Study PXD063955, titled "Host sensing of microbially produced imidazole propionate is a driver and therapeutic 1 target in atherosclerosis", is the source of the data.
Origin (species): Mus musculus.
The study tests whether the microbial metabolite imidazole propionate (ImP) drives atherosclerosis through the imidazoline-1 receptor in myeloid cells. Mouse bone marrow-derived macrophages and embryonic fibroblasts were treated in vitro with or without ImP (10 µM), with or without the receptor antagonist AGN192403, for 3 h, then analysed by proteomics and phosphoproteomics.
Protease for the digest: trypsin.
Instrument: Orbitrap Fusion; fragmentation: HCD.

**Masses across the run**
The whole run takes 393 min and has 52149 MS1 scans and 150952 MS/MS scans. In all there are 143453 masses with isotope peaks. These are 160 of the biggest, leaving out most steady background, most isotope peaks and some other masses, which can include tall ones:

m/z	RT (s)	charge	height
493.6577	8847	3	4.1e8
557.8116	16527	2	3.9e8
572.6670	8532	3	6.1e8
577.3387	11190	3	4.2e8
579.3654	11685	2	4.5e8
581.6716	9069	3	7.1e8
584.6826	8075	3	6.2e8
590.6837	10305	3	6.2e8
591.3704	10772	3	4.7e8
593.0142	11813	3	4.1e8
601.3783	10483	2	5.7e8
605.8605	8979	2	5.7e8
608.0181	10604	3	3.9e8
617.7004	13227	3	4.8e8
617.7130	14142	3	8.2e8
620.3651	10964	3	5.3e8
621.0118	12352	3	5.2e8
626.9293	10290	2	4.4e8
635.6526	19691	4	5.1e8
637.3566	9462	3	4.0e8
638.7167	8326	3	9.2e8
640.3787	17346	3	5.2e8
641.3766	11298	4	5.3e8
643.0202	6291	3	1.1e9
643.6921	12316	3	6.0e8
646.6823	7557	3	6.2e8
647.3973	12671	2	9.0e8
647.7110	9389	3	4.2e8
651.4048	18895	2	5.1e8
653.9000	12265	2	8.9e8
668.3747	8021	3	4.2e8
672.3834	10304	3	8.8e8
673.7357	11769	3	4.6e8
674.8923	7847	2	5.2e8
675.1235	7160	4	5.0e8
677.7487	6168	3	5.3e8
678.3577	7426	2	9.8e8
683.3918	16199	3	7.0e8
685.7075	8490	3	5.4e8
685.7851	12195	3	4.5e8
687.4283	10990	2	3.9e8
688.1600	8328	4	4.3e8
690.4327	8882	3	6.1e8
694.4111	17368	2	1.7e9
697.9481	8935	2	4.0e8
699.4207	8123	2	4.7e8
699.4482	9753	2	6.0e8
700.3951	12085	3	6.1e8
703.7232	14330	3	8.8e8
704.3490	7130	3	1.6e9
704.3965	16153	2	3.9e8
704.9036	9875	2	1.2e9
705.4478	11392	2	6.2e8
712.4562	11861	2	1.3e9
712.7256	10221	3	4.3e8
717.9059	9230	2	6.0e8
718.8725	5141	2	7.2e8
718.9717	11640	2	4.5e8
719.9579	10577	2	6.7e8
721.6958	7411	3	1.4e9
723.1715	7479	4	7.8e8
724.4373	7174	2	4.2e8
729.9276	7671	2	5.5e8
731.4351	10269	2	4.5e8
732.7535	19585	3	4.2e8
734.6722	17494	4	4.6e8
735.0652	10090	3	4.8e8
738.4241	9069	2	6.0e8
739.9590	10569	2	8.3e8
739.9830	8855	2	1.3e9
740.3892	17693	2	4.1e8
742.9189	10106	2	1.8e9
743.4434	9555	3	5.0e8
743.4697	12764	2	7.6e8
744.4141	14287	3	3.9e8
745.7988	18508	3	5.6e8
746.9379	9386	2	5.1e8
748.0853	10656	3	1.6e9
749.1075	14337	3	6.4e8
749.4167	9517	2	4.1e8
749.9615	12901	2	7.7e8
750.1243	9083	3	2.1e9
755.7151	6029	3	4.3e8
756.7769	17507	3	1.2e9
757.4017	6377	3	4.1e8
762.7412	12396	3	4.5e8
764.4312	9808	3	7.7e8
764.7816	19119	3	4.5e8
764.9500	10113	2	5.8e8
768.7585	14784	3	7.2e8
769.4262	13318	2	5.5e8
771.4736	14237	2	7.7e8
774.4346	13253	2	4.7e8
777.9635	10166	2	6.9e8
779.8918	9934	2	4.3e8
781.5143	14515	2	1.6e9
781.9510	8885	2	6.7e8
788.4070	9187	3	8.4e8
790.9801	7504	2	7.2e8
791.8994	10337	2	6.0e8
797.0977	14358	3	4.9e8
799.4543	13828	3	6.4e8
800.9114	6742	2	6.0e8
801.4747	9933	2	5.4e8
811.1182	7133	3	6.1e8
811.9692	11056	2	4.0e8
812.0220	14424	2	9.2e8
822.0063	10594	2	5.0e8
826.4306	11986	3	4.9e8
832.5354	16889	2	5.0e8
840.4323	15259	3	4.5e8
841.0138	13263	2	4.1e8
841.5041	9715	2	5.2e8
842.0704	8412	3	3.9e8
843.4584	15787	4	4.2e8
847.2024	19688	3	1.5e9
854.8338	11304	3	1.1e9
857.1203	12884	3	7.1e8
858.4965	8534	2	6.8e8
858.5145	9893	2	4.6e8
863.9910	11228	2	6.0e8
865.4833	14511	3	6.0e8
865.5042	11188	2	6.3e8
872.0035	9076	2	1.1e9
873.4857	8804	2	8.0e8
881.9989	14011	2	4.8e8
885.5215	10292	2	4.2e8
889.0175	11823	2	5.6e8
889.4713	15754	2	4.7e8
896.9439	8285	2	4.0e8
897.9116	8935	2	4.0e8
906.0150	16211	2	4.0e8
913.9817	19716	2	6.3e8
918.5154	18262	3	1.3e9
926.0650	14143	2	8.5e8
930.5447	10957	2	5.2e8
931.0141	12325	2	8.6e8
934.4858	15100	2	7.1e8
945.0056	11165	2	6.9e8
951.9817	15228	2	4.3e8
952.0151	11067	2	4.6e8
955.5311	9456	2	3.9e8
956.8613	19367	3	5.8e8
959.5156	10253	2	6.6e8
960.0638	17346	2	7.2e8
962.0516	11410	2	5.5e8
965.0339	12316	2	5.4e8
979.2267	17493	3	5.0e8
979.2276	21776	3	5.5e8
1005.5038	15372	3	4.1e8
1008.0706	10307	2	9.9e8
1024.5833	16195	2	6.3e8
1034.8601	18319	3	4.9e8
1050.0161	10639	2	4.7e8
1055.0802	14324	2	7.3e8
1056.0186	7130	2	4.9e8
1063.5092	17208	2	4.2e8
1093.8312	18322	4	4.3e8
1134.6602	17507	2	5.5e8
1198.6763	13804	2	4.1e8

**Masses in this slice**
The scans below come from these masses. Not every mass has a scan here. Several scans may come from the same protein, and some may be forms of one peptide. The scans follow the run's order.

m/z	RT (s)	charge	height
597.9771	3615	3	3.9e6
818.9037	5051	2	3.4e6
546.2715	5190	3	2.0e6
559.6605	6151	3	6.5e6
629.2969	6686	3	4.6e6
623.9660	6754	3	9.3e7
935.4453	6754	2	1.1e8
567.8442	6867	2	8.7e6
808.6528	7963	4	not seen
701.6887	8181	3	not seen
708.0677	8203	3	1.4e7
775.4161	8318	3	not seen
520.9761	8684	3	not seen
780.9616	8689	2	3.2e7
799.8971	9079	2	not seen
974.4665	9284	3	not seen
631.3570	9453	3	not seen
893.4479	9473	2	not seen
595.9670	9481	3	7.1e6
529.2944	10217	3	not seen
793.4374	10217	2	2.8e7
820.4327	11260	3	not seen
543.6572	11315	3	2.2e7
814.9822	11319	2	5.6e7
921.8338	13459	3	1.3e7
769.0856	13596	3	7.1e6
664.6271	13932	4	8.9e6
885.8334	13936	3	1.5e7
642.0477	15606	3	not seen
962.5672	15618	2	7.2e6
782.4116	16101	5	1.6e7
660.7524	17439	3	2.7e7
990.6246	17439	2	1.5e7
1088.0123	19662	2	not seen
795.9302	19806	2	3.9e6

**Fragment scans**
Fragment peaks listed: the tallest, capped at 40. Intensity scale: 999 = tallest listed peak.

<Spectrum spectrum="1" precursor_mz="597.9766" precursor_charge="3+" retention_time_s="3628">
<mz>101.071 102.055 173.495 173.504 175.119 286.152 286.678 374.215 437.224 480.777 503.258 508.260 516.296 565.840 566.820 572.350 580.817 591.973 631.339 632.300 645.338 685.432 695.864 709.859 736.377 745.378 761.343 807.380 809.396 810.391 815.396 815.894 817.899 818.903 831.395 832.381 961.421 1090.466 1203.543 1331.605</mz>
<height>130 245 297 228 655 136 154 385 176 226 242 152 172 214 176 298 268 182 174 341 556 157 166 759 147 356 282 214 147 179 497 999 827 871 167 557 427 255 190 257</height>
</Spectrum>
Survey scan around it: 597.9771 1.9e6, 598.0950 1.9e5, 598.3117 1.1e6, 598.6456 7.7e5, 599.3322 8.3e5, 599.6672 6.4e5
Assignments:
* 709.859 = b9++
* 175.119 = y1+
* 832.381 = y7+
* 645.338 = b8++
* 961.421 = y8+
* 374.215 = y3+
* 745.378 = b10++
* 632.300 = y5+
* 572.350 = b2-NH3+
* 761.343 = y6+
* 580.817 = b7++
* 1331.605 = y11+
* 1090.466 = y9+
* 102.055 = imm E
* 503.258 = y4+
* 480.777 = b5++
* 1203.543 = y10+
* 591.973 = precursor-H2O+++
* 516.296 = b6++
* 685.432 = b3-NH3+
* 286.678 = b2-NH3++
* 736.377 = b10-H2O++
* 286.152 = y2-NH3+
* 101.071 = imm Q
ID: [+304.2071]-RQLEEAEEEAQR
Match confidence: 99%
Source protein: Myosin-9 (Myh9, Q8VDD5)

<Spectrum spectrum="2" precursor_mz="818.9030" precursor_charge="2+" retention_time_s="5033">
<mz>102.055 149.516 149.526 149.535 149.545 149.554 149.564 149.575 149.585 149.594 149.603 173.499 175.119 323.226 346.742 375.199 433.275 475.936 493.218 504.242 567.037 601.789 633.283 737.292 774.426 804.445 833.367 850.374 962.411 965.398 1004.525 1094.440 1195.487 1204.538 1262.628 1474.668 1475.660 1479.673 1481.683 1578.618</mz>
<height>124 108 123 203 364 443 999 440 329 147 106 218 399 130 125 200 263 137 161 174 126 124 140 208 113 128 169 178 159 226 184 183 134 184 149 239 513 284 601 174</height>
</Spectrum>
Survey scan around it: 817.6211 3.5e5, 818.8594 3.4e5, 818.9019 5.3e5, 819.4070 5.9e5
Assignments:
* 175.119 = y1+
* 433.275 = b1+
* 375.199 = y3+
* 1204.538 = y10+
* 1004.525 = b6+
* 504.242 = y4+
* 833.367 = y7+
* 962.411 = y8+
* 633.283 = y5+
* 804.445 = b4+
* 102.055 = imm E
ID: [+304.2071]-QLEEAEEEAQ[+0.9840]R
Match confidence: 98%
Source protein: Myosin-9 (Myh9, Q8VDD5)

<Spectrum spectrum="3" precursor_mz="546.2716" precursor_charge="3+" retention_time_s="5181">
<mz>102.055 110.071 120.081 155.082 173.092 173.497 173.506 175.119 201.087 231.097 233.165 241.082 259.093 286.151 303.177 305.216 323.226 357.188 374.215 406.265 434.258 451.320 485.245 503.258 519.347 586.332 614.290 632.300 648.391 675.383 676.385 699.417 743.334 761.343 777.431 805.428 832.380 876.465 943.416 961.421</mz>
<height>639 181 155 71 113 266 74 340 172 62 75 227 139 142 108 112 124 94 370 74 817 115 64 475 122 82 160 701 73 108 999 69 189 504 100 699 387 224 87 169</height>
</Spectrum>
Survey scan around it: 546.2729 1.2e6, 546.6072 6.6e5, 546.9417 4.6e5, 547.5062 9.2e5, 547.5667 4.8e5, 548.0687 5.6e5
Against scan 1, the neutral mass is about 155.11 Da lighter. The peaks in common include that scan's y1+, y3+, y4+, y5+, y6+, y7+ and y8+.
Assignments:
* 676.385 = b3+
* 434.258 = b1+
* 632.300 = y5+
* 805.428 = b4+
* 102.055 = imm E
* 761.343 = y6+
* 503.258 = y4+
* 832.380 = y7+
* 374.215 = y3+
* 175.119 = y1+
* 241.082 = int. EE-H2O
* 876.465 = b5+
* 743.334 = y6-H2O+
* 201.087 = int. EA
* 961.421 = y8+
* 614.290 = y5-H2O+
* 286.151 = y2-NH3+
* 259.093 = int. EE
* 519.347 = a2+
* 173.092 = int. EA-CO
* 305.216 = cleaved tag
* 303.177 = y2+
* 777.431 = a4+
* 357.188 = y3-NH3+
* 943.416 = y8-H2O+
* 406.265 = a1+
* 648.391 = a3+
* 485.245 = y4-H2O+
* 231.097 = int. EE-CO
ID: [+304.2071]-Q[+0.9840]LEEAEEEAQR
Match confidence: 99%
Source protein: Myosin-9 (Myh9, Q8VDD5)

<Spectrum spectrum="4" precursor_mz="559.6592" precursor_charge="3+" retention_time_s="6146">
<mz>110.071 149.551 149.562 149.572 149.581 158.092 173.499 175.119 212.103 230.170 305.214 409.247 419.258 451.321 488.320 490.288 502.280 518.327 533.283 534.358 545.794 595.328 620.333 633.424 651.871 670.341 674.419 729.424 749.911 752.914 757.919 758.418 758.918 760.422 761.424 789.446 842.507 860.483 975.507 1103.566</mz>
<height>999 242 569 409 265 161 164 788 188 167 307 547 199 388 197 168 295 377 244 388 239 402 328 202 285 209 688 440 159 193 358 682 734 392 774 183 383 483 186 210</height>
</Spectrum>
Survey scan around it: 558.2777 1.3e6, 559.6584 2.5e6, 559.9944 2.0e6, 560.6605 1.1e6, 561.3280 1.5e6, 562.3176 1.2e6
Assignments:
* 175.119 = y1+
* 674.419 = y6+
* 409.247 = b4++
* 860.483 = y8+
* 595.328 = b8++
* 305.214 = cleaved tag
* 502.280 = b6++
* 651.871 = b9++
* 545.794 = b7++
* 1103.566 = y10+
* 488.320 = y4+
* 975.507 = y9+
* 789.446 = y7+
* 158.092 = y1-NH3+
ID: [+304.2071]-IRQDADSVITVR
Match confidence: 99%
Source protein: Golgi resident protein GCP60 (Acbd3, Q8BMP6)

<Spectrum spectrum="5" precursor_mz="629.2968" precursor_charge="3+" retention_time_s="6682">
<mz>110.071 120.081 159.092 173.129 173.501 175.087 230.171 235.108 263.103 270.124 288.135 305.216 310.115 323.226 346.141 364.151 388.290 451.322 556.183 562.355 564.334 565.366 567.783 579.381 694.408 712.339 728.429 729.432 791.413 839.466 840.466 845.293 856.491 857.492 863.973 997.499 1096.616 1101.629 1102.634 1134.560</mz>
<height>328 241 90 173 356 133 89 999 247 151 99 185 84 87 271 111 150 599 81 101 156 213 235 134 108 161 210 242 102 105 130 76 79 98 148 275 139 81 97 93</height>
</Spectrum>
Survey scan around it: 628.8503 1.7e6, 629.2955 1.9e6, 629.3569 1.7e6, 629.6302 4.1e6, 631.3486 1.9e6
Assignments:
* 305.216 = cleaved tag
* 791.413 = b4+
ID: [+304.2071]-ELEDATETADAM[+15.9949]NR
Match confidence: 60%
Other possibilities: something unlisted 40%
Source protein: Myosin-9 (Myh9, Q8VDD5), if the peptide is right

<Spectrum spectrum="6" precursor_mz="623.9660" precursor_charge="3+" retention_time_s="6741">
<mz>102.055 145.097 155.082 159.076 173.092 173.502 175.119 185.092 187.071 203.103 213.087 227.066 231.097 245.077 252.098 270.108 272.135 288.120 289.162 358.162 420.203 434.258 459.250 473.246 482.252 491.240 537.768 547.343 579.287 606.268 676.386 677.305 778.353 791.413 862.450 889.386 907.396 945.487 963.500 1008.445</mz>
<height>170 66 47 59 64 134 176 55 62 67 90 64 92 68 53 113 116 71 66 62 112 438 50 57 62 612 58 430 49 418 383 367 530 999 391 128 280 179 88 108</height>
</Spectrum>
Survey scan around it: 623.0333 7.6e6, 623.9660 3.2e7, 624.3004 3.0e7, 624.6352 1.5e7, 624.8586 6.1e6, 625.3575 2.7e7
Assignments:
* 791.413 = b4+
* 491.240 = y4+
* 778.353 = y7+
* 434.258 = b1+
* 547.343 = b2+
* 606.268 = y5+
* 862.450 = b5+
* 676.386 = b3+
* 677.305 = y6+
* 907.396 = y8+
* 945.487 = b6-H2O+
* 175.119 = y1+
* 102.055 = imm E
* 889.386 = y8-H2O+
* 272.135 = y2-NH3+
* 270.108 = int. DAT-H2O
* 420.203 = y3+
* 1008.445 = y9+
* 231.097 = int. TE
* 213.087 = int. TE-H2O
* 963.500 = b6+
* 288.120 = int. DAT
* 245.077 = int. ED
* 203.103 = int. TE-CO
* 145.097 = int. AT-CO
* 289.162 = y2+
* 227.066 = int. ED-H2O
* 173.092 = int. AT
* 187.071 = int. DA
* 358.162 = int. LED
* 159.076 = int. DA-CO
* 155.082 = int. AT-H2O
ID: [+304.2071]-ELEDATETADAMNR
Match confidence: 99%
Source protein: Myosin-9 (Myh9, Q8VDD5)

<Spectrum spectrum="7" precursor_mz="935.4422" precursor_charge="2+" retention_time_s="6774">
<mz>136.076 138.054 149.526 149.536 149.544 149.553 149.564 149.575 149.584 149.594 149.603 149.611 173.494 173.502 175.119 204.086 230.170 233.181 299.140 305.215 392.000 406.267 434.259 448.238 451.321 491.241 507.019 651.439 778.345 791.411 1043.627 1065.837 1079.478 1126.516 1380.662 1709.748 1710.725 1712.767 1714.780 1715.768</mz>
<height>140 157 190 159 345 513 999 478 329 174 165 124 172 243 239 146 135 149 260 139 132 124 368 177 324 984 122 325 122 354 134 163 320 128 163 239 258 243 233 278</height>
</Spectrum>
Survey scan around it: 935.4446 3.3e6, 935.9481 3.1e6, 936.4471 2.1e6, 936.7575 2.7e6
Same neutral mass as scan 6, at another charge. Recurring here: scan 6's b1+, b4+, y1+, y4+ and y7+.
Assignments:
* 491.241 = y4+
* 434.259 = b1+
* 791.411 = b4+
* 1079.478 = y10+
* 175.119 = y1+
* 305.215 = cleaved tag
* 778.345 = y7+
ID: [+304.2071]-ELEDATETADAMNR
Match confidence: 90%
Source protein: Myosin-9 (Myh9, Q8VDD5)

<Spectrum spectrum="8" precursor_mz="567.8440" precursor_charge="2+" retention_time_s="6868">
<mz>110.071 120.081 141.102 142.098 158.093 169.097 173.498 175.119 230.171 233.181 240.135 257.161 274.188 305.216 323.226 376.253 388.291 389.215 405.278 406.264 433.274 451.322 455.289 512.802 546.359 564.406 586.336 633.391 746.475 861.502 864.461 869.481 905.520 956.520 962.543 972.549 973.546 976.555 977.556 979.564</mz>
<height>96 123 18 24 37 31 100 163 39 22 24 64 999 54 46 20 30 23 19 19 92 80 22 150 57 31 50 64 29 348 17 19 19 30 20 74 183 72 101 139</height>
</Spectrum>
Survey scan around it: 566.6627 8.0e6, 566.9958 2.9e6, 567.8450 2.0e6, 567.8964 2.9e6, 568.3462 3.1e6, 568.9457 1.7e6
Assignments:
* 274.188 = y2+
* 861.502 = b5+
* 175.119 = y1+
* 433.274 = b1+
* 633.391 = b3+
* 257.161 = y2-NH3+
* 546.359 = b2+
* 305.216 = cleaved tag
* 158.093 = y1-NH3+
* 746.475 = b4+
* 389.215 = y3+
* 405.278 = a1+
ID: [+304.2071]-QLSLDVR
Match confidence: 99%
Source protein: Suppressor of SWI4 1 homolog (Ppan, Q91YU8)

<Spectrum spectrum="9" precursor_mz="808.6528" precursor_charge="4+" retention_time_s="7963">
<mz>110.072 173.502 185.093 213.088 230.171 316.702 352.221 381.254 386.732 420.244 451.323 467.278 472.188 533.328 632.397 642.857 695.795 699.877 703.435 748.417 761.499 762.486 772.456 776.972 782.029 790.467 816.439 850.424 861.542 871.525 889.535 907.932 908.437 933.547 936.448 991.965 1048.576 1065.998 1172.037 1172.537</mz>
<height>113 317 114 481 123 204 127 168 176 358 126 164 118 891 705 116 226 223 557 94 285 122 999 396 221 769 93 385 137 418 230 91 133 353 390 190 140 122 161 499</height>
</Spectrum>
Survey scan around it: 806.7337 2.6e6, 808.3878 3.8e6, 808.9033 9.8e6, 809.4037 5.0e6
Assignments:
* 772.456 = b5-H2O+
* 533.328 = b2+
* 790.467 = b5+
* 632.397 = b3+
* 703.435 = b4+
* 213.088 = int. PD
* 871.525 = b6-H2O+
* 936.448 = y15++
* 850.424 = y13++
* 420.244 = b1+
* 933.547 = y6+
* 761.499 = y4+
* 889.535 = b6+
* 699.877 = y10++
* 991.965 = y16-NH3++
* 381.254 = y4++
* 467.278 = y6++
* 1172.037 = y19++
* 1048.576 = y7+
* 861.542 = a6+
* 908.437 = y14++ iso1
* 1065.998 = y17++
* 472.188 = int. PDMQ
* 642.857 = y9++
* 185.093 = int. PD-CO
* 110.072 = imm H
* 907.932 = y14++
ID: [+304.2071]-DLVASVPDMQGDGEDNHVDGDK[+304.2071]GPR
Match confidence: 99%
Source protein: Dr1-associated corepressor (Drap1, Q9D6N5)

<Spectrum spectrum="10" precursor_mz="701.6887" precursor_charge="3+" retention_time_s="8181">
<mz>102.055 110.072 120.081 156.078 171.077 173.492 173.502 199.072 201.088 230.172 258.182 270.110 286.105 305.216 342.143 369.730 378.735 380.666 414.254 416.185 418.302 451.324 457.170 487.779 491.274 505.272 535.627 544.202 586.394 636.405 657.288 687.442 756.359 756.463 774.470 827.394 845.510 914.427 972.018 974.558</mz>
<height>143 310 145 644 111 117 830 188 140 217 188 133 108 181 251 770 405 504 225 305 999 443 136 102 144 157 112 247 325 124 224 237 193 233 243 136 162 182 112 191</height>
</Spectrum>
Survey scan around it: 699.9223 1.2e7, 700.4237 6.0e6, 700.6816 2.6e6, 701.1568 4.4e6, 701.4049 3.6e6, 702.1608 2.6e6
Assignments:
* 418.302 = b1+
* 156.078 = y1+
* 586.394 = b3+
* 110.072 = imm H
* 342.143 = y3+
* 774.470 = b5+
* 687.442 = b4+
* 756.463 = b5-H2O+
* 974.558 = b7+
* 305.216 = cleaved tag
* 845.510 = b6+
* 102.055 = imm E
ID: [+304.2071]-LPATSAESESAVISNGEH
Match confidence: 90%
Source protein: Hydroxymethylglutaryl-CoA synthase, cytoplasmic (Hmgcs1, Q8JZK9)

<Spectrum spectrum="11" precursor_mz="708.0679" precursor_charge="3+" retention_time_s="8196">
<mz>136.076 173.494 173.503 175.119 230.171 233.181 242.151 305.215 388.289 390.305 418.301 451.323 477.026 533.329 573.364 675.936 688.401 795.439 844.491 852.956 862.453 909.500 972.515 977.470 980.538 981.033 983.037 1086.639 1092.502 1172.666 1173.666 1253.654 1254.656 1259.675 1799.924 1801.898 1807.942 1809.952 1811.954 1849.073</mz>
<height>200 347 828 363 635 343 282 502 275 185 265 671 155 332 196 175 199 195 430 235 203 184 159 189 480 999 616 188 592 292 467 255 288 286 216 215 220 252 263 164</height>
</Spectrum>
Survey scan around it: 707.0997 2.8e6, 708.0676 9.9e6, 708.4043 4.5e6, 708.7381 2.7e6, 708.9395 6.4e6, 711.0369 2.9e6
Assignments:
* 451.323 = y1+
* 1092.502 = b7+
* 305.215 = cleaved tag
* 533.329 = b2+
* 418.301 = b1+
* 852.956 = y9++
* 862.453 = b5+
* 573.364 = y4++
* 795.439 = y8++
* 390.305 = a1+
ID: [+304.2071]-LDEAEDDFK[+304.2071]K[+304.2071]
Match confidence: 99%
Source protein: DnaJ homolog subfamily C member 3 (Dnajc3, Q91YW3)

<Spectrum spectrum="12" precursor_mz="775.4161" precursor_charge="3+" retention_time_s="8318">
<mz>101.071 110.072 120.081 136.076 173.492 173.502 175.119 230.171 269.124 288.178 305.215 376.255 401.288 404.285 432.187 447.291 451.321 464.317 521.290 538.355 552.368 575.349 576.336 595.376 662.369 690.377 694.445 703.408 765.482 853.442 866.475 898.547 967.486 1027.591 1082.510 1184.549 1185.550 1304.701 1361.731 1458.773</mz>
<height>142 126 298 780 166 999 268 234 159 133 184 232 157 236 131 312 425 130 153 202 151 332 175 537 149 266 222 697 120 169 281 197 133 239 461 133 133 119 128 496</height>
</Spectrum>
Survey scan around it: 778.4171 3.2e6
Assignments:
* 136.076 = imm Y
* 703.408 = b4+
* 1458.773 = y12+
* 575.349 = b3+
* 447.291 = b2+
* 866.475 = b5+
* 175.119 = y1+
* 1027.591 = y8+
* 376.255 = b1+
* 898.547 = y7+
* 305.215 = cleaved tag
* 269.124 = int. PGN
* 401.288 = y3+
* 101.071 = imm Q
* 432.187 = int. YPGN
* 1361.731 = y11+
* 1304.701 = y10+
ID: [+304.2071]-AAQQYPGNYEQQQILIR
Match confidence: 99%
Source protein: Golgi resident protein GCP60 (Acbd3, Q8BMP6)

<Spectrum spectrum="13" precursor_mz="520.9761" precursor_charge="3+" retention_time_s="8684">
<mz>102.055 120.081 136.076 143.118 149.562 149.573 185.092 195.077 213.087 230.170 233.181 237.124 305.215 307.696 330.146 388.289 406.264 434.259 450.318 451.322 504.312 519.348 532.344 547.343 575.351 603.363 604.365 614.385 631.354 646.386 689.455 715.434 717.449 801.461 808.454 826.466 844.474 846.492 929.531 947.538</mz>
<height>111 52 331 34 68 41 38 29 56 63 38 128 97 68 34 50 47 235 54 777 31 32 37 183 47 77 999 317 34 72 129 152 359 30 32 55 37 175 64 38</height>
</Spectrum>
Assignments:
* 604.365 = b3+
* 451.322 = y1+
* 717.449 = b4+
* 136.076 = imm Y
* 614.385 = y2+
* 434.259 = b1+
* 547.343 = b2+
* 846.492 = b5+
* 715.434 = y3+
* 689.455 = a4+
* 102.055 = imm E
* 305.215 = cleaved tag
* 307.696 = y2++
* 929.531 = b6-H2O+
* 826.466 = y4-H2O+
* 406.264 = a1+
* 947.538 = b6+
* 844.474 = y4+
* 519.348 = a2+
ID: [+304.2071]-ELGIETYK[+304.2071]
Match confidence: 95%
Source protein: Amine oxidase [flavin-containing] A (Maoa, Q64133) (or a close relative)

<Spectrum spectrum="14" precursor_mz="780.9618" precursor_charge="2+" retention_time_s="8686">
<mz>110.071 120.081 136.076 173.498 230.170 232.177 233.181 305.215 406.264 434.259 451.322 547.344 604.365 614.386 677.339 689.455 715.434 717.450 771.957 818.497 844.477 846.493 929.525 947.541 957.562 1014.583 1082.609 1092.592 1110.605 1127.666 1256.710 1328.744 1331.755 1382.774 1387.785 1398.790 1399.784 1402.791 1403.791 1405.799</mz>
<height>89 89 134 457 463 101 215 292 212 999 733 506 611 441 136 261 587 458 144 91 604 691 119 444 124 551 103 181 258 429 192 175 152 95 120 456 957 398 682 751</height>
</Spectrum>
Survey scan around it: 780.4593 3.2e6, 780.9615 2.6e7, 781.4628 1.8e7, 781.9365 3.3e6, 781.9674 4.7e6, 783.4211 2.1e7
The same neutral mass as scan 13, at another charge and at about the same time. Recurring here: scan 13's b3+, b4+, b5+, b6+, y1+, y2+, y3+ and y4+.
Assignments:
* 434.259 = b1+
* 451.322 = y1+
* 846.493 = b5+
* 604.365 = b3+
* 844.477 = y4+
* 715.434 = y3+
* 1014.583 = y6+
* 547.344 = b2+
* 717.450 = b4+
* 947.541 = b6+
* 614.386 = y2+
* 1127.666 = y7+
* 305.215 = cleaved tag
* 689.455 = a4+
* 1110.605 = b7+
* 406.264 = a1+
* 1092.592 = b7-H2O+
* 771.957 = precursor-H2O++
* 136.076 = imm Y
* 957.562 = y5+
* 929.525 = b6-H2O+
* 1082.609 = a7+
* 818.497 = a5+
ID: [+304.2071]-ELGIETYK[+304.2071]
Match confidence: 95%
Source protein: Amine oxidase [flavin-containing] A (Maoa, Q64133) (or a close relative)

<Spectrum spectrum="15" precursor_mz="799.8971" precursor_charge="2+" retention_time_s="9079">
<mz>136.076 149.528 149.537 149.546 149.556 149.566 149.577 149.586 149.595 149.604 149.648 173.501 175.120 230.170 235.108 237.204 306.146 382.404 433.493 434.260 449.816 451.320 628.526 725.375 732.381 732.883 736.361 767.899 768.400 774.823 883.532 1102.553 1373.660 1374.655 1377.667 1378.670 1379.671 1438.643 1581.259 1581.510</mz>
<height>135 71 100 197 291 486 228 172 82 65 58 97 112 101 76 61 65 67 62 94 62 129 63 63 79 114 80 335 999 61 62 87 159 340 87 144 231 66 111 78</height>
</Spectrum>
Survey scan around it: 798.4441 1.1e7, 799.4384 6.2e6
Assignments: none
ID: unknown

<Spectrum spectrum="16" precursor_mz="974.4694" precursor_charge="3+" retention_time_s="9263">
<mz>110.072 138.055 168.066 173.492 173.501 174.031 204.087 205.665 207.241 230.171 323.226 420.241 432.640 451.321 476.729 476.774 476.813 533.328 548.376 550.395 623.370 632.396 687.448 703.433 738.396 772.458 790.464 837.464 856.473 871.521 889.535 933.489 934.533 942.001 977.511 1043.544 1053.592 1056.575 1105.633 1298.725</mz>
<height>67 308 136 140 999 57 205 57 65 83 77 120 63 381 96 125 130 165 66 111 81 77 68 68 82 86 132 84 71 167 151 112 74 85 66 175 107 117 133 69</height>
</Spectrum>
Against scan 9, this peptide measures about 310.20 Da lighter. The peaks in common include scan 9's b1+, b2+, b3+, b4+, b5+ and b6+. Moved by the same mass: scan 9's y7+ to 738.396 (y4+ here).
Assignments:
* 451.321 = y1+
* 871.521 = b6-H2O+
* 533.328 = b2+
* 889.535 = b6+
* 790.464 = b5+
* 420.241 = b1+
* 772.458 = b5-H2O+
* 837.464 = y5+
* 738.396 = y4+
* 623.370 = y3+
* 632.396 = b3+
* 703.433 = b4+
* 110.072 = imm H
ID: [+304.2071]-DLVASVPDMQGDGEDNHVDGDK[+304.2071]
Match confidence: 90%
Source protein: Dr1-associated corepressor (Drap1, Q9D6N5)

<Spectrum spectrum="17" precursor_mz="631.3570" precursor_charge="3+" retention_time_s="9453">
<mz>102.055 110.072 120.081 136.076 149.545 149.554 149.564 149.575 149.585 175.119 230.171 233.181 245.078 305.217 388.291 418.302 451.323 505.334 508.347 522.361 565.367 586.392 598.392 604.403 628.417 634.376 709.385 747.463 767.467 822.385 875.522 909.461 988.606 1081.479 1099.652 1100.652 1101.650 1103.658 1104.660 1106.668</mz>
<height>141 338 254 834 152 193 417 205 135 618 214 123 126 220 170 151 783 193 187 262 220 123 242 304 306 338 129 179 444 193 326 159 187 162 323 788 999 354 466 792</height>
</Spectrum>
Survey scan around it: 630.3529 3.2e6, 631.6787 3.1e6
Assignments:
* 136.076 = imm Y
* 451.323 = y1+
* 522.361 = y2+
* 120.081 = imm F
* 305.217 = cleaved tag
* 505.334 = y2-NH3+
* 909.461 = b5+
* 102.055 = imm E
* 709.385 = b3+
ID: [+304.2071]-FQEEANIYAAK[+304.2071]
Match confidence: 30%
Other possibilities: [+304.2071]-FQEEANLYAAK[+304.2071] 30%; something unlisted 40%
Source protein: Pre-B-cell leukemia transcription factor 1 (Pbx1, P41778) (or a close relative), if the peptide is right

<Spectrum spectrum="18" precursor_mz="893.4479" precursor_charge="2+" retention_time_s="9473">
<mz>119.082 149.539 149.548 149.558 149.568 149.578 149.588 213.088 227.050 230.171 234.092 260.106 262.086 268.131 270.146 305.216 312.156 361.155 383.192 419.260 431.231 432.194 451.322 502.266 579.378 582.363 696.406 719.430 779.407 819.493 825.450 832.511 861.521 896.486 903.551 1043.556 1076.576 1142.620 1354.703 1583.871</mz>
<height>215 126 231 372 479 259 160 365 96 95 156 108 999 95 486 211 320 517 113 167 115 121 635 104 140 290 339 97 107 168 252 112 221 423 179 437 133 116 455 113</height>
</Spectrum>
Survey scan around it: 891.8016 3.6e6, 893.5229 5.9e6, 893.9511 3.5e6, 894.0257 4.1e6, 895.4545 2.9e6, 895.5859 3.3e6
Assignments:
* 262.086 = b2+
* 451.322 = y1+
* 361.155 = b3+
* 1354.703 = y9+
* 1043.556 = y6+
* 896.486 = y5+
* 213.088 = int. PD
* 696.406 = y3+
* 312.156 = int. PDV
* 582.363 = y2+
* 825.450 = y4+
* 305.216 = cleaved tag
* 234.092 = a2+
* 432.194 = b4+
* 1142.620 = y7+
* 383.192 = int. VAPD
* 260.106 = int. C[+57.0215]V
ID: TC[+57.0215]VAPDVFAENMK[+304.2071]
Match confidence: 99%
Source protein: Hydroxymethylglutaryl-CoA synthase, cytoplasmic (Hmgcs1, Q8JZK9)

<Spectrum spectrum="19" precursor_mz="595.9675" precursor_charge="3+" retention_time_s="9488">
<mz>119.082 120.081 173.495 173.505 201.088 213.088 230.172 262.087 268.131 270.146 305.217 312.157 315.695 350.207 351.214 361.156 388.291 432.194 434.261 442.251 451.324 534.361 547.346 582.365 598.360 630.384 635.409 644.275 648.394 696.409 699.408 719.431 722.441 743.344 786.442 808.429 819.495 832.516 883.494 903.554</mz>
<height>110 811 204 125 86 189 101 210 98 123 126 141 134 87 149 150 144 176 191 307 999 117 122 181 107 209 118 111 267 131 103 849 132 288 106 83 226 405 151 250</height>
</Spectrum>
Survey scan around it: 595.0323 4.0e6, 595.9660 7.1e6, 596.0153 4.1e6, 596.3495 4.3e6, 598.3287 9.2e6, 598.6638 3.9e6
Same neutral mass as scan 18, at another charge and at about the same time. Recurring here: that scan's b2+, b3+, b4+, y1+, y2+ and y3+.
Assignments:
* 451.324 = y1+
* 120.081 = imm F
* 743.344 = b7+
* 262.087 = b2+
* 582.365 = y2+
* 432.194 = b4+
* 361.156 = b3+
* 312.157 = int. PDV
* 696.409 = y3+
* 305.217 = cleaved tag
* 644.275 = b6+
* 808.429 = y4-NH3+
ID: TC[+57.0215]VAPDVFAENMK[+304.2071]
Match confidence: 99%
Source protein: Hydroxymethylglutaryl-CoA synthase, cytoplasmic (Hmgcs1, Q8JZK9)

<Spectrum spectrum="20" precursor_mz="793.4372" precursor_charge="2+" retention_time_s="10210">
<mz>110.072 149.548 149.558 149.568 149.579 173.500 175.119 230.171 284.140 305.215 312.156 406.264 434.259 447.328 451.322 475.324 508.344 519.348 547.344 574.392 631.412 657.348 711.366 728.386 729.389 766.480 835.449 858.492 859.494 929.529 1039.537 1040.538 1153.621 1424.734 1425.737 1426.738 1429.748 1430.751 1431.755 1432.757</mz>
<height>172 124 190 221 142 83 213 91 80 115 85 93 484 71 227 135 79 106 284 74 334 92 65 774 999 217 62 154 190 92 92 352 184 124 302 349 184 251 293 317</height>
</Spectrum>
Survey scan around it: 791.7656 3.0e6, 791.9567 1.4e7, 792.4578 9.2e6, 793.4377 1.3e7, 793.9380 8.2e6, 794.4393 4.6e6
Assignments:
* 728.386 = y6+
* 434.259 = b1+
* 547.344 = b2+
* 175.119 = y1+
* 858.492 = b5+
* 305.215 = cleaved tag
* 519.348 = a2+
* 406.264 = a1+
* 657.348 = y5+
* 1039.537 = y9+
* 929.529 = b6+
* 312.156 = int. PVD
* 711.366 = y6-NH3+
ID: [+304.2071]-EIPVDAPWQAR
Match confidence: 99%
Source protein: Amine oxidase [flavin-containing] A (Maoa, Q64133)

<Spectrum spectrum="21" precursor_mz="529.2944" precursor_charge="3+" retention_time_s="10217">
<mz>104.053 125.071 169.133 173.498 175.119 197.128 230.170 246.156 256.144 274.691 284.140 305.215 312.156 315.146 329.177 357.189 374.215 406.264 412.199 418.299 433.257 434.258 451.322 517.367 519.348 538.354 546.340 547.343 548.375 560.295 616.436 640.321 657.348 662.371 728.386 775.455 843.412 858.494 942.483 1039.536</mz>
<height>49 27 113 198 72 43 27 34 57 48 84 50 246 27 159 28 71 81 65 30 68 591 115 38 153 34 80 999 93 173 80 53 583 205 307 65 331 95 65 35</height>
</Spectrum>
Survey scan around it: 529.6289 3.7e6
The same neutral mass as scan 20, in a different charge state and at about the same time. The peaks in common include scan 20's b1+, b2+, b5+, y1+, y5+, y6+ and y9+.
Assignments:
* 547.343 = b2+
* 434.258 = b1+
* 657.348 = y5+
* 843.412 = y7+
* 728.386 = y6+
* 312.156 = int. PVD
* 560.295 = y4+
* 329.177 = y5++
* 519.348 = a2+
* 169.133 = int. PV-CO
* 858.494 = b5+
* 284.140 = int. PW
* 406.264 = a1+
* 175.119 = y1+
* 374.215 = y3+
* 942.483 = y8+
* 412.199 = int. PWQ
* 256.144 = int. PW-CO
* 640.321 = y5-NH3+
* 305.215 = cleaved tag
* 197.128 = int. PV
* 1039.536 = y9+
* 246.156 = y2+
* 357.189 = y3-NH3+
* 315.146 = int. WQ
ID: [+304.2071]-EIPVDAPWQAR
Match confidence: 99%
Source protein: Amine oxidase [flavin-containing] A (Maoa, Q64133)

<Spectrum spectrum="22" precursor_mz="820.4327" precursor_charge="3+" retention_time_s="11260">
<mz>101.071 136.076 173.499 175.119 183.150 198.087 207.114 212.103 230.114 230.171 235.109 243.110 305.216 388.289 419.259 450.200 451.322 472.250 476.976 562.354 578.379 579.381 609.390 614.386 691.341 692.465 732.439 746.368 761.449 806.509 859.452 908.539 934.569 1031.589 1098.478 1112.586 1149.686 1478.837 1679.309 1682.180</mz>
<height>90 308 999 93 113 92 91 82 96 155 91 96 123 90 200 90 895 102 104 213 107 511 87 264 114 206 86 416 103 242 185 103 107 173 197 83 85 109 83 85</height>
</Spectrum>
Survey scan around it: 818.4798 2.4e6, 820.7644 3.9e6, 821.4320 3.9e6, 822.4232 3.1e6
Assignments:
* 451.322 = y1+
* 579.381 = y2+
* 136.076 = imm Y
* 806.509 = y4+
* 562.354 = y2-NH3+
* 692.465 = y3+
* 1098.478 = b10+
* 305.216 = cleaved tag
* 691.341 = b7+
* 934.569 = y5+
* 230.114 = int. GTA
* 243.110 = int. QN
* 207.114 = a2+
* 235.109 = b2+
* 450.200 = b5+
* 101.071 = imm Q
* 212.103 = int. GTA-H2O
ID: YAGSALQYEDVGTAVQNLQK[+304.2071]
Match confidence: 90%
Source protein: Vacuolar protein sorting-associated protein VTA1 homolog (Vta1, Q9CR26)

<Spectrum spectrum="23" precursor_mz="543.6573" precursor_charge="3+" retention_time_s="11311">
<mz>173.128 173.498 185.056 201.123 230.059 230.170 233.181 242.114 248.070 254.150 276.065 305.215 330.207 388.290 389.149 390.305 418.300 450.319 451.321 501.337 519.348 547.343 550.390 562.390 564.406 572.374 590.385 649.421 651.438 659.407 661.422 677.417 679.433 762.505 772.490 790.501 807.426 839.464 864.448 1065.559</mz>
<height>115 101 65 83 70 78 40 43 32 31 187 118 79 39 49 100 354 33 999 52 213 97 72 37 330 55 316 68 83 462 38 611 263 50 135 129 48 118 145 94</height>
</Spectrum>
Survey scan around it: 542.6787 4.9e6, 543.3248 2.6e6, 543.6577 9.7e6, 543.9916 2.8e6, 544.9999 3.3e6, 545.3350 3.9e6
Assignments:
* 451.321 = y1+
* 677.417 = b4+
* 659.407 = b4-H2O+
* 418.300 = b1+
* 564.406 = y2+
* 590.385 = b3+
* 679.433 = y3+
* 519.348 = b2+
* 276.065 = int. C[+57.0215]D
* 772.490 = b5-H2O+
* 790.501 = b5+
* 305.215 = cleaved tag
* 839.464 = y4+
* 173.128 = int. SL-CO
* 390.305 = a1+
* 1065.559 = b7+
* 201.123 = int. SL
* 649.421 = a4+
* 572.374 = b3-H2O+
* 501.337 = b2-H2O+
* 762.505 = a5+
* 389.149 = int. LC[+57.0215]D
* 661.422 = y3-H2O+
* 562.390 = a3+
* 248.070 = int. C[+57.0215]D-CO
ID: [+304.2071]-ITASLC[+57.0215]DLK[+304.2071]
Match confidence: 99%
Source protein: Hydroxymethylglutaryl-CoA synthase, cytoplasmic (Hmgcs1, Q8JZK9)

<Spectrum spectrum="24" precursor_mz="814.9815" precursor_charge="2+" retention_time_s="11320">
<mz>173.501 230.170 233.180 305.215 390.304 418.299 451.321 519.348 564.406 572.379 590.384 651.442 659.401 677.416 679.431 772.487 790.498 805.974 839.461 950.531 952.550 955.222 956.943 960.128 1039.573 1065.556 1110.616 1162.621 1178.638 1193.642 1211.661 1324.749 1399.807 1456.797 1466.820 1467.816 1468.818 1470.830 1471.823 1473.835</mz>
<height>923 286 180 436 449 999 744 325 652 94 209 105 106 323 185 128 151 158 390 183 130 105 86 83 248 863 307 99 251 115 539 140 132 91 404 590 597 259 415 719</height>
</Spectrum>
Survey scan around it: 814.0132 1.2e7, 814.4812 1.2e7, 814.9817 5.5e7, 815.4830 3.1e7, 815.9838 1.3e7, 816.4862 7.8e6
Same neutral mass as scan 23, in a different charge state and at about the same time. Shared peaks include scan 23's b3+, b4+, b5+, b7+, y1+, y2+, y3+ and y4+.
Assignments:
* 418.299 = b1+
* 1065.556 = b7+
* 451.321 = y1+
* 564.406 = y2+
* 1211.661 = y8+
* 390.304 = a1+
* 305.215 = cleaved tag
* 839.461 = y4+
* 519.348 = b2+
* 677.416 = b4+
* 1110.616 = y7+
* 1178.638 = b8+
* 1039.573 = y6+
* 590.384 = b3+
* 679.431 = y3+
* 950.531 = b6+
* 805.974 = precursor-H2O++
* 790.498 = b5+
* 952.550 = y5+
* 772.487 = b5-H2O+
* 1193.642 = y8-H2O+
* 659.401 = b4-H2O+
* 572.379 = b3-H2O+
ID: [+304.2071]-ITASLC[+57.0215]DLK[+304.2071]
Match confidence: 99%
Source protein: Hydroxymethylglutaryl-CoA synthase, cytoplasmic (Hmgcs1, Q8JZK9)

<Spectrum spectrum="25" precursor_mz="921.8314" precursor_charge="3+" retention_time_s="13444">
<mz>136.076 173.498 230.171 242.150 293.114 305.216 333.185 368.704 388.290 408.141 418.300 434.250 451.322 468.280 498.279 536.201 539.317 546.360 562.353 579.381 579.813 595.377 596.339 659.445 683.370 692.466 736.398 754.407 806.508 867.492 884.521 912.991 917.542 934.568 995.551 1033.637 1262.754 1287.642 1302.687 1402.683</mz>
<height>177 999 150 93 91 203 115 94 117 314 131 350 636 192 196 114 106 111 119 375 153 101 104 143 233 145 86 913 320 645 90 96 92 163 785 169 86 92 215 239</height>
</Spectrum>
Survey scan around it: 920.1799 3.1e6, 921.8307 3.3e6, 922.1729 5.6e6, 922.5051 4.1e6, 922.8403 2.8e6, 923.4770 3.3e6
Compared with scan 22, the neutral mass is about 304.20 Da heavier. The peaks in common include scan 22's y1+, y2+, y3+, y4+ and y5+. Moved by the same mass: scan 22's b2+ to 539.317, b5+ to 754.407, b7+ to 995.551, b10+ to 1402.683.
Assignments:
* 754.407 = b5+
* 995.551 = b7+
* 867.492 = b6+
* 451.322 = y1+
* 579.381 = y2+
* 806.508 = y4+
* 408.141 = int. YED
* 1402.683 = b10+
* 683.370 = b4+
* 305.216 = cleaved tag
* 468.280 = b1+
* 136.076 = imm Y
* 1033.637 = y6+
* 934.568 = y5+
* 692.466 = y3+
* 562.353 = y2-NH3+
* 536.201 = int. QYED
* 539.317 = b2+
* 596.339 = b3+
* 242.150 = int. LQ
* 917.542 = y5-NH3+
* 293.114 = int. YE
* 736.398 = b5-H2O+
* 1262.754 = y9+
ID: [+304.2071]-YAGSALQYEDVGTAVQNLQK[+304.2071]
Match confidence: 99%
Source protein: Vacuolar protein sorting-associated protein VTA1 homolog (Vta1, Q9CR26)

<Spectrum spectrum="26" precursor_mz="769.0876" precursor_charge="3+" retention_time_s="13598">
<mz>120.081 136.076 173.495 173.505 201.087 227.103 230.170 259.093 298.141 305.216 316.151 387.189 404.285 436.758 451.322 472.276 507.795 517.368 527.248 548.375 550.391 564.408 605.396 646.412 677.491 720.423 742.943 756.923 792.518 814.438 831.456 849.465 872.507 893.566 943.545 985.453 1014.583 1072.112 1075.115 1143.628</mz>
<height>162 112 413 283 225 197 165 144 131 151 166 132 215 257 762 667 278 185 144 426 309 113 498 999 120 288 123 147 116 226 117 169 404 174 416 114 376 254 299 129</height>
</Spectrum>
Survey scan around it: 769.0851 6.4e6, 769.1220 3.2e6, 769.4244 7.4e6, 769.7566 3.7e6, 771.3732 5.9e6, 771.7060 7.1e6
Assignments:
* 646.412 = b3+
* 451.322 = y1+
* 605.396 = y3+
* 548.375 = y2+
* 943.545 = b6+
* 872.507 = b5+
* 1014.583 = b7+
* 720.423 = y4+
* 201.087 = int. EA
* 404.285 = b1+
* 227.103 = int. EP
* 517.368 = b2+
* 849.465 = y5+
* 305.216 = cleaved tag
* 259.093 = int. EE
* 298.141 = int. PEA
* 1143.628 = b8+
* 831.456 = y5-H2O+
ID: [+304.2071]-VLEPEAAEEALEN[+0.9840]GPK[+304.2071]
Match confidence: 99%
Source protein: Golgi resident protein GCP60 (Acbd3, Q8BMP6)

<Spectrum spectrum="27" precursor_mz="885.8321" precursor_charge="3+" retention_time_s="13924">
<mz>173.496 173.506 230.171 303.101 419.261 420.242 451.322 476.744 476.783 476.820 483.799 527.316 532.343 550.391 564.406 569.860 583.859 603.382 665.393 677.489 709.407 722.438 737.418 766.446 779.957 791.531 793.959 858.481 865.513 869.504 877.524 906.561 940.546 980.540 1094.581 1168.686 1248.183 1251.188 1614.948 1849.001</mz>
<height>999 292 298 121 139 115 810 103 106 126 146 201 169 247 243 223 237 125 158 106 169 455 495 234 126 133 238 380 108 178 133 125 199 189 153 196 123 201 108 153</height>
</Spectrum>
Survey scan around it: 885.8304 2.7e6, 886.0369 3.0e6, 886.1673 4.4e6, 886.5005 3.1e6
Assignments:
* 451.322 = y1+
* 737.418 = b8++
* 722.438 = y4+
* 858.481 = b10++
* 550.391 = y2+
* 793.959 = b9++
* 583.859 = b5++
* 527.316 = b4++
* 940.546 = y6+
* 869.504 = y5+
* 665.393 = b6++
* 1094.581 = b15-NH3++
* 483.799 = b3++
* 420.242 = b1+
ID: [+304.2071]-DK[+304.2071]NSIYSGLEAFGDVK[+304.2071]
Match confidence: 99%
Source protein: Hydroxymethylglutaryl-CoA synthase, cytoplasmic (Hmgcs1, Q8JZK9)

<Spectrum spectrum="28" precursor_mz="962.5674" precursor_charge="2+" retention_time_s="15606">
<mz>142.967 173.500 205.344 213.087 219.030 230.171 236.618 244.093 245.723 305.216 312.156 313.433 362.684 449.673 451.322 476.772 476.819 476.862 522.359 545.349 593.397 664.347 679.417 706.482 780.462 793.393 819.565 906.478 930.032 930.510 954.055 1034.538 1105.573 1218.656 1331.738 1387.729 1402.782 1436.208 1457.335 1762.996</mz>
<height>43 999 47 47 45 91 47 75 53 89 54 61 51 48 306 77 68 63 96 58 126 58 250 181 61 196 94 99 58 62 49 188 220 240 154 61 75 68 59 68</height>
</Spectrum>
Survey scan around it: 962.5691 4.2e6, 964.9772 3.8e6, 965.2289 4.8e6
Assignments:
* 451.322 = y1+
* 1218.656 = b8+
* 1105.573 = b7+
* 793.393 = b4+
* 1034.538 = b6+
* 706.482 = y4+
* 1331.738 = b9+
* 593.397 = y3+
* 906.478 = b5+
* 522.359 = y2+
* 819.565 = y5+
* 305.216 = cleaved tag
* 1402.782 = b10+
* 664.347 = b3+
* 954.055 = precursor-NH3++
ID: [+304.2071]-TEEELQAILAAK[+304.2071]
Match confidence: 99%
Source protein: Suppressor of SWI4 1 homolog (Ppan, Q91YU8)

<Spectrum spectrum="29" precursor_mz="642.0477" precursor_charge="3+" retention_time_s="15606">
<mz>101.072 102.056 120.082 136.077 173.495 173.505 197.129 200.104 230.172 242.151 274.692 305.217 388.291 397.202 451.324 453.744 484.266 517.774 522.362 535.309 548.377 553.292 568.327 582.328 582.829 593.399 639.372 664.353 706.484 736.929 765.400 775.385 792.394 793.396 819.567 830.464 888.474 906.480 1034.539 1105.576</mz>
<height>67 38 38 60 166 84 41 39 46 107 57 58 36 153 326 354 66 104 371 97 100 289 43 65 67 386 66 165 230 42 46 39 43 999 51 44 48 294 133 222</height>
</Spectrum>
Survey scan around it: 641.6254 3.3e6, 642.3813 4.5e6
The same neutral mass as scan 28, at another charge and at about the same time. Shared peaks include scan 28's b5+, b6+, b7+, y1+, y2+, y3+, y4+ and y5+.
Assignments:
* 793.396 = b4+
* 593.399 = y3+
* 522.362 = y2+
* 451.324 = y1+
* 906.480 = b5+
* 706.484 = y4+
* 1105.576 = b7+
* 664.353 = b3+
* 1034.539 = b6+
* 242.151 = int. LQ
* 535.309 = b2+
* 101.072 = imm Q
* 305.217 = cleaved tag
* 819.567 = y5+
* 888.474 = b5-H2O+
* 765.400 = a4+
* 775.385 = b4-H2O+
* 200.104 = int. QA
* 102.056 = imm E
ID: [+304.2071]-TEEELQAILAAK[+304.2071]
Match confidence: 99%
Source protein: Suppressor of SWI4 1 homolog (Ppan, Q91YU8)

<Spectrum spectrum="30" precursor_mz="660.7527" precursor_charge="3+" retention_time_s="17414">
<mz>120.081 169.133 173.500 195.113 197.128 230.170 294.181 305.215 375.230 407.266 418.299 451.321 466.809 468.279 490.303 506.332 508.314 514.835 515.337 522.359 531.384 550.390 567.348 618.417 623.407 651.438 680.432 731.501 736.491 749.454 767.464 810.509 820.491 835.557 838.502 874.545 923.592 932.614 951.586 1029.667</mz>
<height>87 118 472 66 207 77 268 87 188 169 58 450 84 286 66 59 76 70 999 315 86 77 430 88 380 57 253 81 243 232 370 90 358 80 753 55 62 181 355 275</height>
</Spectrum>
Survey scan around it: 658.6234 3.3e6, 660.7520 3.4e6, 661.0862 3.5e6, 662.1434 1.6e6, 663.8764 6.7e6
Assignments:
* 515.337 = y7++
* 838.502 = b5+
* 451.321 = y1+
* 567.348 = b2+
* 623.407 = y3+
* 767.464 = b4+
* 820.491 = b5-H2O+
* 951.586 = b6+
* 522.359 = y2+
* 468.279 = b1+
* 1029.667 = y7+
* 294.181 = int. PPV
* 680.432 = b3+
* 736.491 = y4+
* 749.454 = b4-H2O+
* 197.128 = int. PV
* 932.614 = y6+
* 407.266 = int. IPPV
* 169.133 = int. PV-CO
* 810.509 = a5+
* 305.215 = cleaved tag
* 466.809 = y6++
* 835.557 = y5+
* 508.314 = int. PPVLT
* 195.113 = int. PP
* 923.592 = a6+
* 506.332 = y7-H2O++
ID: [+304.2071]-YVISAIPPVLTAK[+304.2071]
Match confidence: 99%
Source protein: Amine oxidase [flavin-containing] A (Maoa, Q64133)

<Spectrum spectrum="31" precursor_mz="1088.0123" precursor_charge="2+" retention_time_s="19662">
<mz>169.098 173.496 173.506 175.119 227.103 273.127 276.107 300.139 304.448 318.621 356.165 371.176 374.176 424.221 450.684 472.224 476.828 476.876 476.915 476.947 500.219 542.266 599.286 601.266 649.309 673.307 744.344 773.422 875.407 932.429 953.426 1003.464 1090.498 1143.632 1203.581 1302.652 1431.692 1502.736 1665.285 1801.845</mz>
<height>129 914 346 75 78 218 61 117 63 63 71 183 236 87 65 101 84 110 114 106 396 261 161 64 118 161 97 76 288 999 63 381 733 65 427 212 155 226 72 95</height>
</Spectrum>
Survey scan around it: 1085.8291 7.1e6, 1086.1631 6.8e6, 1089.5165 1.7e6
Assignments:
* 932.429 = y9+
* 1090.498 = y11+
* 1203.581 = y12+
* 500.219 = int. PAMAE
* 1003.464 = y10+
* 875.407 = y8+
* 542.266 = b5+
* 374.176 = b3+
* 1502.736 = y15+
* 273.127 = b2+
* 1302.652 = y13+
* 371.176 = int. PAMA
* 673.307 = b6+
* 599.286 = int. PAMAEV
* 1431.692 = y14+
* 169.098 = int. PA
* 649.309 = y6+
* 300.139 = int. PAM
* 744.344 = b7+
* 227.103 = int. PE
* 175.119 = y1+
* 356.165 = b3-H2O+
ID: [+42.0106]-MVTPAMAEVLSAGPESVAGC[+57.0215]R
Match confidence: 99%
Source protein: Exosome complex component RRP40 (Exosc3, A0A1S6GWI6)

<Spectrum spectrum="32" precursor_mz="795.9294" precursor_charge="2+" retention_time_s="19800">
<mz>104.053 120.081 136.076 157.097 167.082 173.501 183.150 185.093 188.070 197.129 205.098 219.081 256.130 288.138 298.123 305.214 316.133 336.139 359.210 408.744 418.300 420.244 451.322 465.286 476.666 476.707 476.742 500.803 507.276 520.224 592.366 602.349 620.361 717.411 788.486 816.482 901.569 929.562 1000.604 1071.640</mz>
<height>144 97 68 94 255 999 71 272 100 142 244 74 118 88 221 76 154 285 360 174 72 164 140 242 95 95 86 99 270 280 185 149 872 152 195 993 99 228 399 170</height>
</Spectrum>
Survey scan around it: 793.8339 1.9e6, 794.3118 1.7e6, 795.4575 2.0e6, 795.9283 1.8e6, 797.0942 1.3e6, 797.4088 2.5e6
Assignments:
* 816.482 = b5+
* 620.361 = b3+
* 1000.604 = b7+
* 336.139 = y2+
* 520.224 = y4+
* 185.093 = int. PS
* 507.276 = b2+
* 167.082 = int. PS-H2O
* 205.098 = y1+
* 929.562 = b6+
* 298.123 = int. PSM-H2O
* 788.486 = a5+
* 592.366 = a3+
* 1071.640 = b8+
* 420.244 = b1+
* 316.133 = int. PSM
* 717.411 = b4+
* 602.349 = b3-H2O+
* 104.053 = imm M
* 197.129 = int. PV
* 256.130 = int. APS
* 901.569 = a6+
* 157.097 = int. PS-CO
* 305.214 = cleaved tag
* 219.081 = int. SM
ID: [+304.2071]-DSLPVIAAPSMW
Match confidence: 99%
Source protein: Golgi resident protein GCP60 (Acbd3, Q8BMP6)

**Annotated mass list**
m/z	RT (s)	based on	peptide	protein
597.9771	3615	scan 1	[+304.2071]-RQLEEAEEEAQR	Myh9
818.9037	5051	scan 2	[+304.2071]-QLEEAEEEAQ[+0.9840]R	Myh9
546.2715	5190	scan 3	[+304.2071]-Q[+0.9840]LEEAEEEAQR	Myh9
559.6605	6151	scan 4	[+304.2071]-IRQDADSVITVR	Acbd3
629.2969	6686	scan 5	[+304.2071]-ELEDATETADAM[+15.9949]NR (uncertain)	Myh9, if the peptide is right
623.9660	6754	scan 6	[+304.2071]-ELEDATETADAMNR	Myh9
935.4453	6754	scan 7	[+304.2071]-ELEDATETADAMNR	Myh9
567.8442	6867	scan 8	[+304.2071]-QLSLDVR	Ppan
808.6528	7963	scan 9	[+304.2071]-DLVASVPDMQGDGEDNHVDGDK[+304.2071]GPR	Drap1
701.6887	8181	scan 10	[+304.2071]-LPATSAESESAVISNGEH	Hmgcs1
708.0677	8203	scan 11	[+304.2071]-LDEAEDDFK[+304.2071]K[+304.2071]	Dnajc3
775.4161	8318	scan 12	[+304.2071]-AAQQYPGNYEQQQILIR	Acbd3
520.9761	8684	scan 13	[+304.2071]-ELGIETYK[+304.2071]	Maoa (or a close relative)
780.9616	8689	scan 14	[+304.2071]-ELGIETYK[+304.2071]	Maoa (or a close relative)
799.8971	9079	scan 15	unknown	-
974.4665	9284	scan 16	[+304.2071]-DLVASVPDMQGDGEDNHVDGDK[+304.2071]	Drap1
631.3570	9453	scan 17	[+304.2071]-FQEEANIYAAK[+304.2071] (only a guess)	Pbx1 (or a close relative), if the peptide is right
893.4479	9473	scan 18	TC[+57.0215]VAPDVFAENMK[+304.2071]	Hmgcs1
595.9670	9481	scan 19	TC[+57.0215]VAPDVFAENMK[+304.2071]	Hmgcs1
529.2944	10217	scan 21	[+304.2071]-EIPVDAPWQAR	Maoa
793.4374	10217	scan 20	[+304.2071]-EIPVDAPWQAR	Maoa
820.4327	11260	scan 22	YAGSALQYEDVGTAVQNLQK[+304.2071]	Vta1
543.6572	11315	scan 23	[+304.2071]-ITASLC[+57.0215]DLK[+304.2071]	Hmgcs1
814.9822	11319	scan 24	[+304.2071]-ITASLC[+57.0215]DLK[+304.2071]	Hmgcs1
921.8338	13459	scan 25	[+304.2071]-YAGSALQYEDVGTAVQNLQK[+304.2071]	Vta1
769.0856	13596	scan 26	[+304.2071]-VLEPEAAEEALEN[+0.9840]GPK[+304.2071]	Acbd3
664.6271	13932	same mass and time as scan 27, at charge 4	[+304.2071]-DK[+304.2071]NSIYSGLEAFGDVK[+304.2071]	Hmgcs1
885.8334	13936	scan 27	[+304.2071]-DK[+304.2071]NSIYSGLEAFGDVK[+304.2071]	Hmgcs1
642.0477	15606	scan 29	[+304.2071]-TEEELQAILAAK[+304.2071]	Ppan
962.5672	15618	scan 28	[+304.2071]-TEEELQAILAAK[+304.2071]	Ppan
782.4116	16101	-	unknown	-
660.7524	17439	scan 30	[+304.2071]-YVISAIPPVLTAK[+304.2071]	Maoa
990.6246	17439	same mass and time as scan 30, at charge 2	[+304.2071]-YVISAIPPVLTAK[+304.2071]	Maoa
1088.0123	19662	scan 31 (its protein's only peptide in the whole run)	[+42.0106]-MVTPAMAEVLSAGPESVAGC[+57.0215]R	Exosc3 (rests on one peptide)
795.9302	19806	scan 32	[+304.2071]-DSLPVIAAPSMW	Acbd3

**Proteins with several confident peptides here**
- Scans 1, 2, 3, 6 and 7: 3 peptides of Myosin-9 (Myh9, Q8VDD5). These scans cover residues 1877-1888 and 1899-1912 of its 1960 residues. Scan 5 may belong here too.
- Scans 4, 12, 26 and 32: 4 peptides of Golgi resident protein GCP60 (Acbd3, Q8BMP6). These scans cover residues 259-275, 345-372 and 384-395 of its 525 residues.
- Scans 8, 28 and 29: 2 peptides of Suppressor of SWI4 1 homolog (Ppan, Q91YU8). These scans cover residues 45-51 and 304-315 of its 470 residues.
- Scans 9 and 16: 2 peptides of Dr1-associated corepressor (Drap1, Q9D6N5). These scans cover residues 85-109 of its 205 residues.
- Scans 10, 18, 19, 23, 24 and 27: 4 peptides of Hydroxymethylglutaryl-CoA synthase, cytoplasmic (Hmgcs1, Q8JZK9). These scans cover residues 290-305, 401-409, 416-428 and 503-520 of its 520 residues.
- Scans 13, 14, 20, 21 and 30: 3 peptides of Amine oxidase [flavin-containing] A (Maoa, Q64133). These scans cover residues 83-90, 137-147 and 268-280 of its 526 residues. 1 of the peptides could also come from a close relative.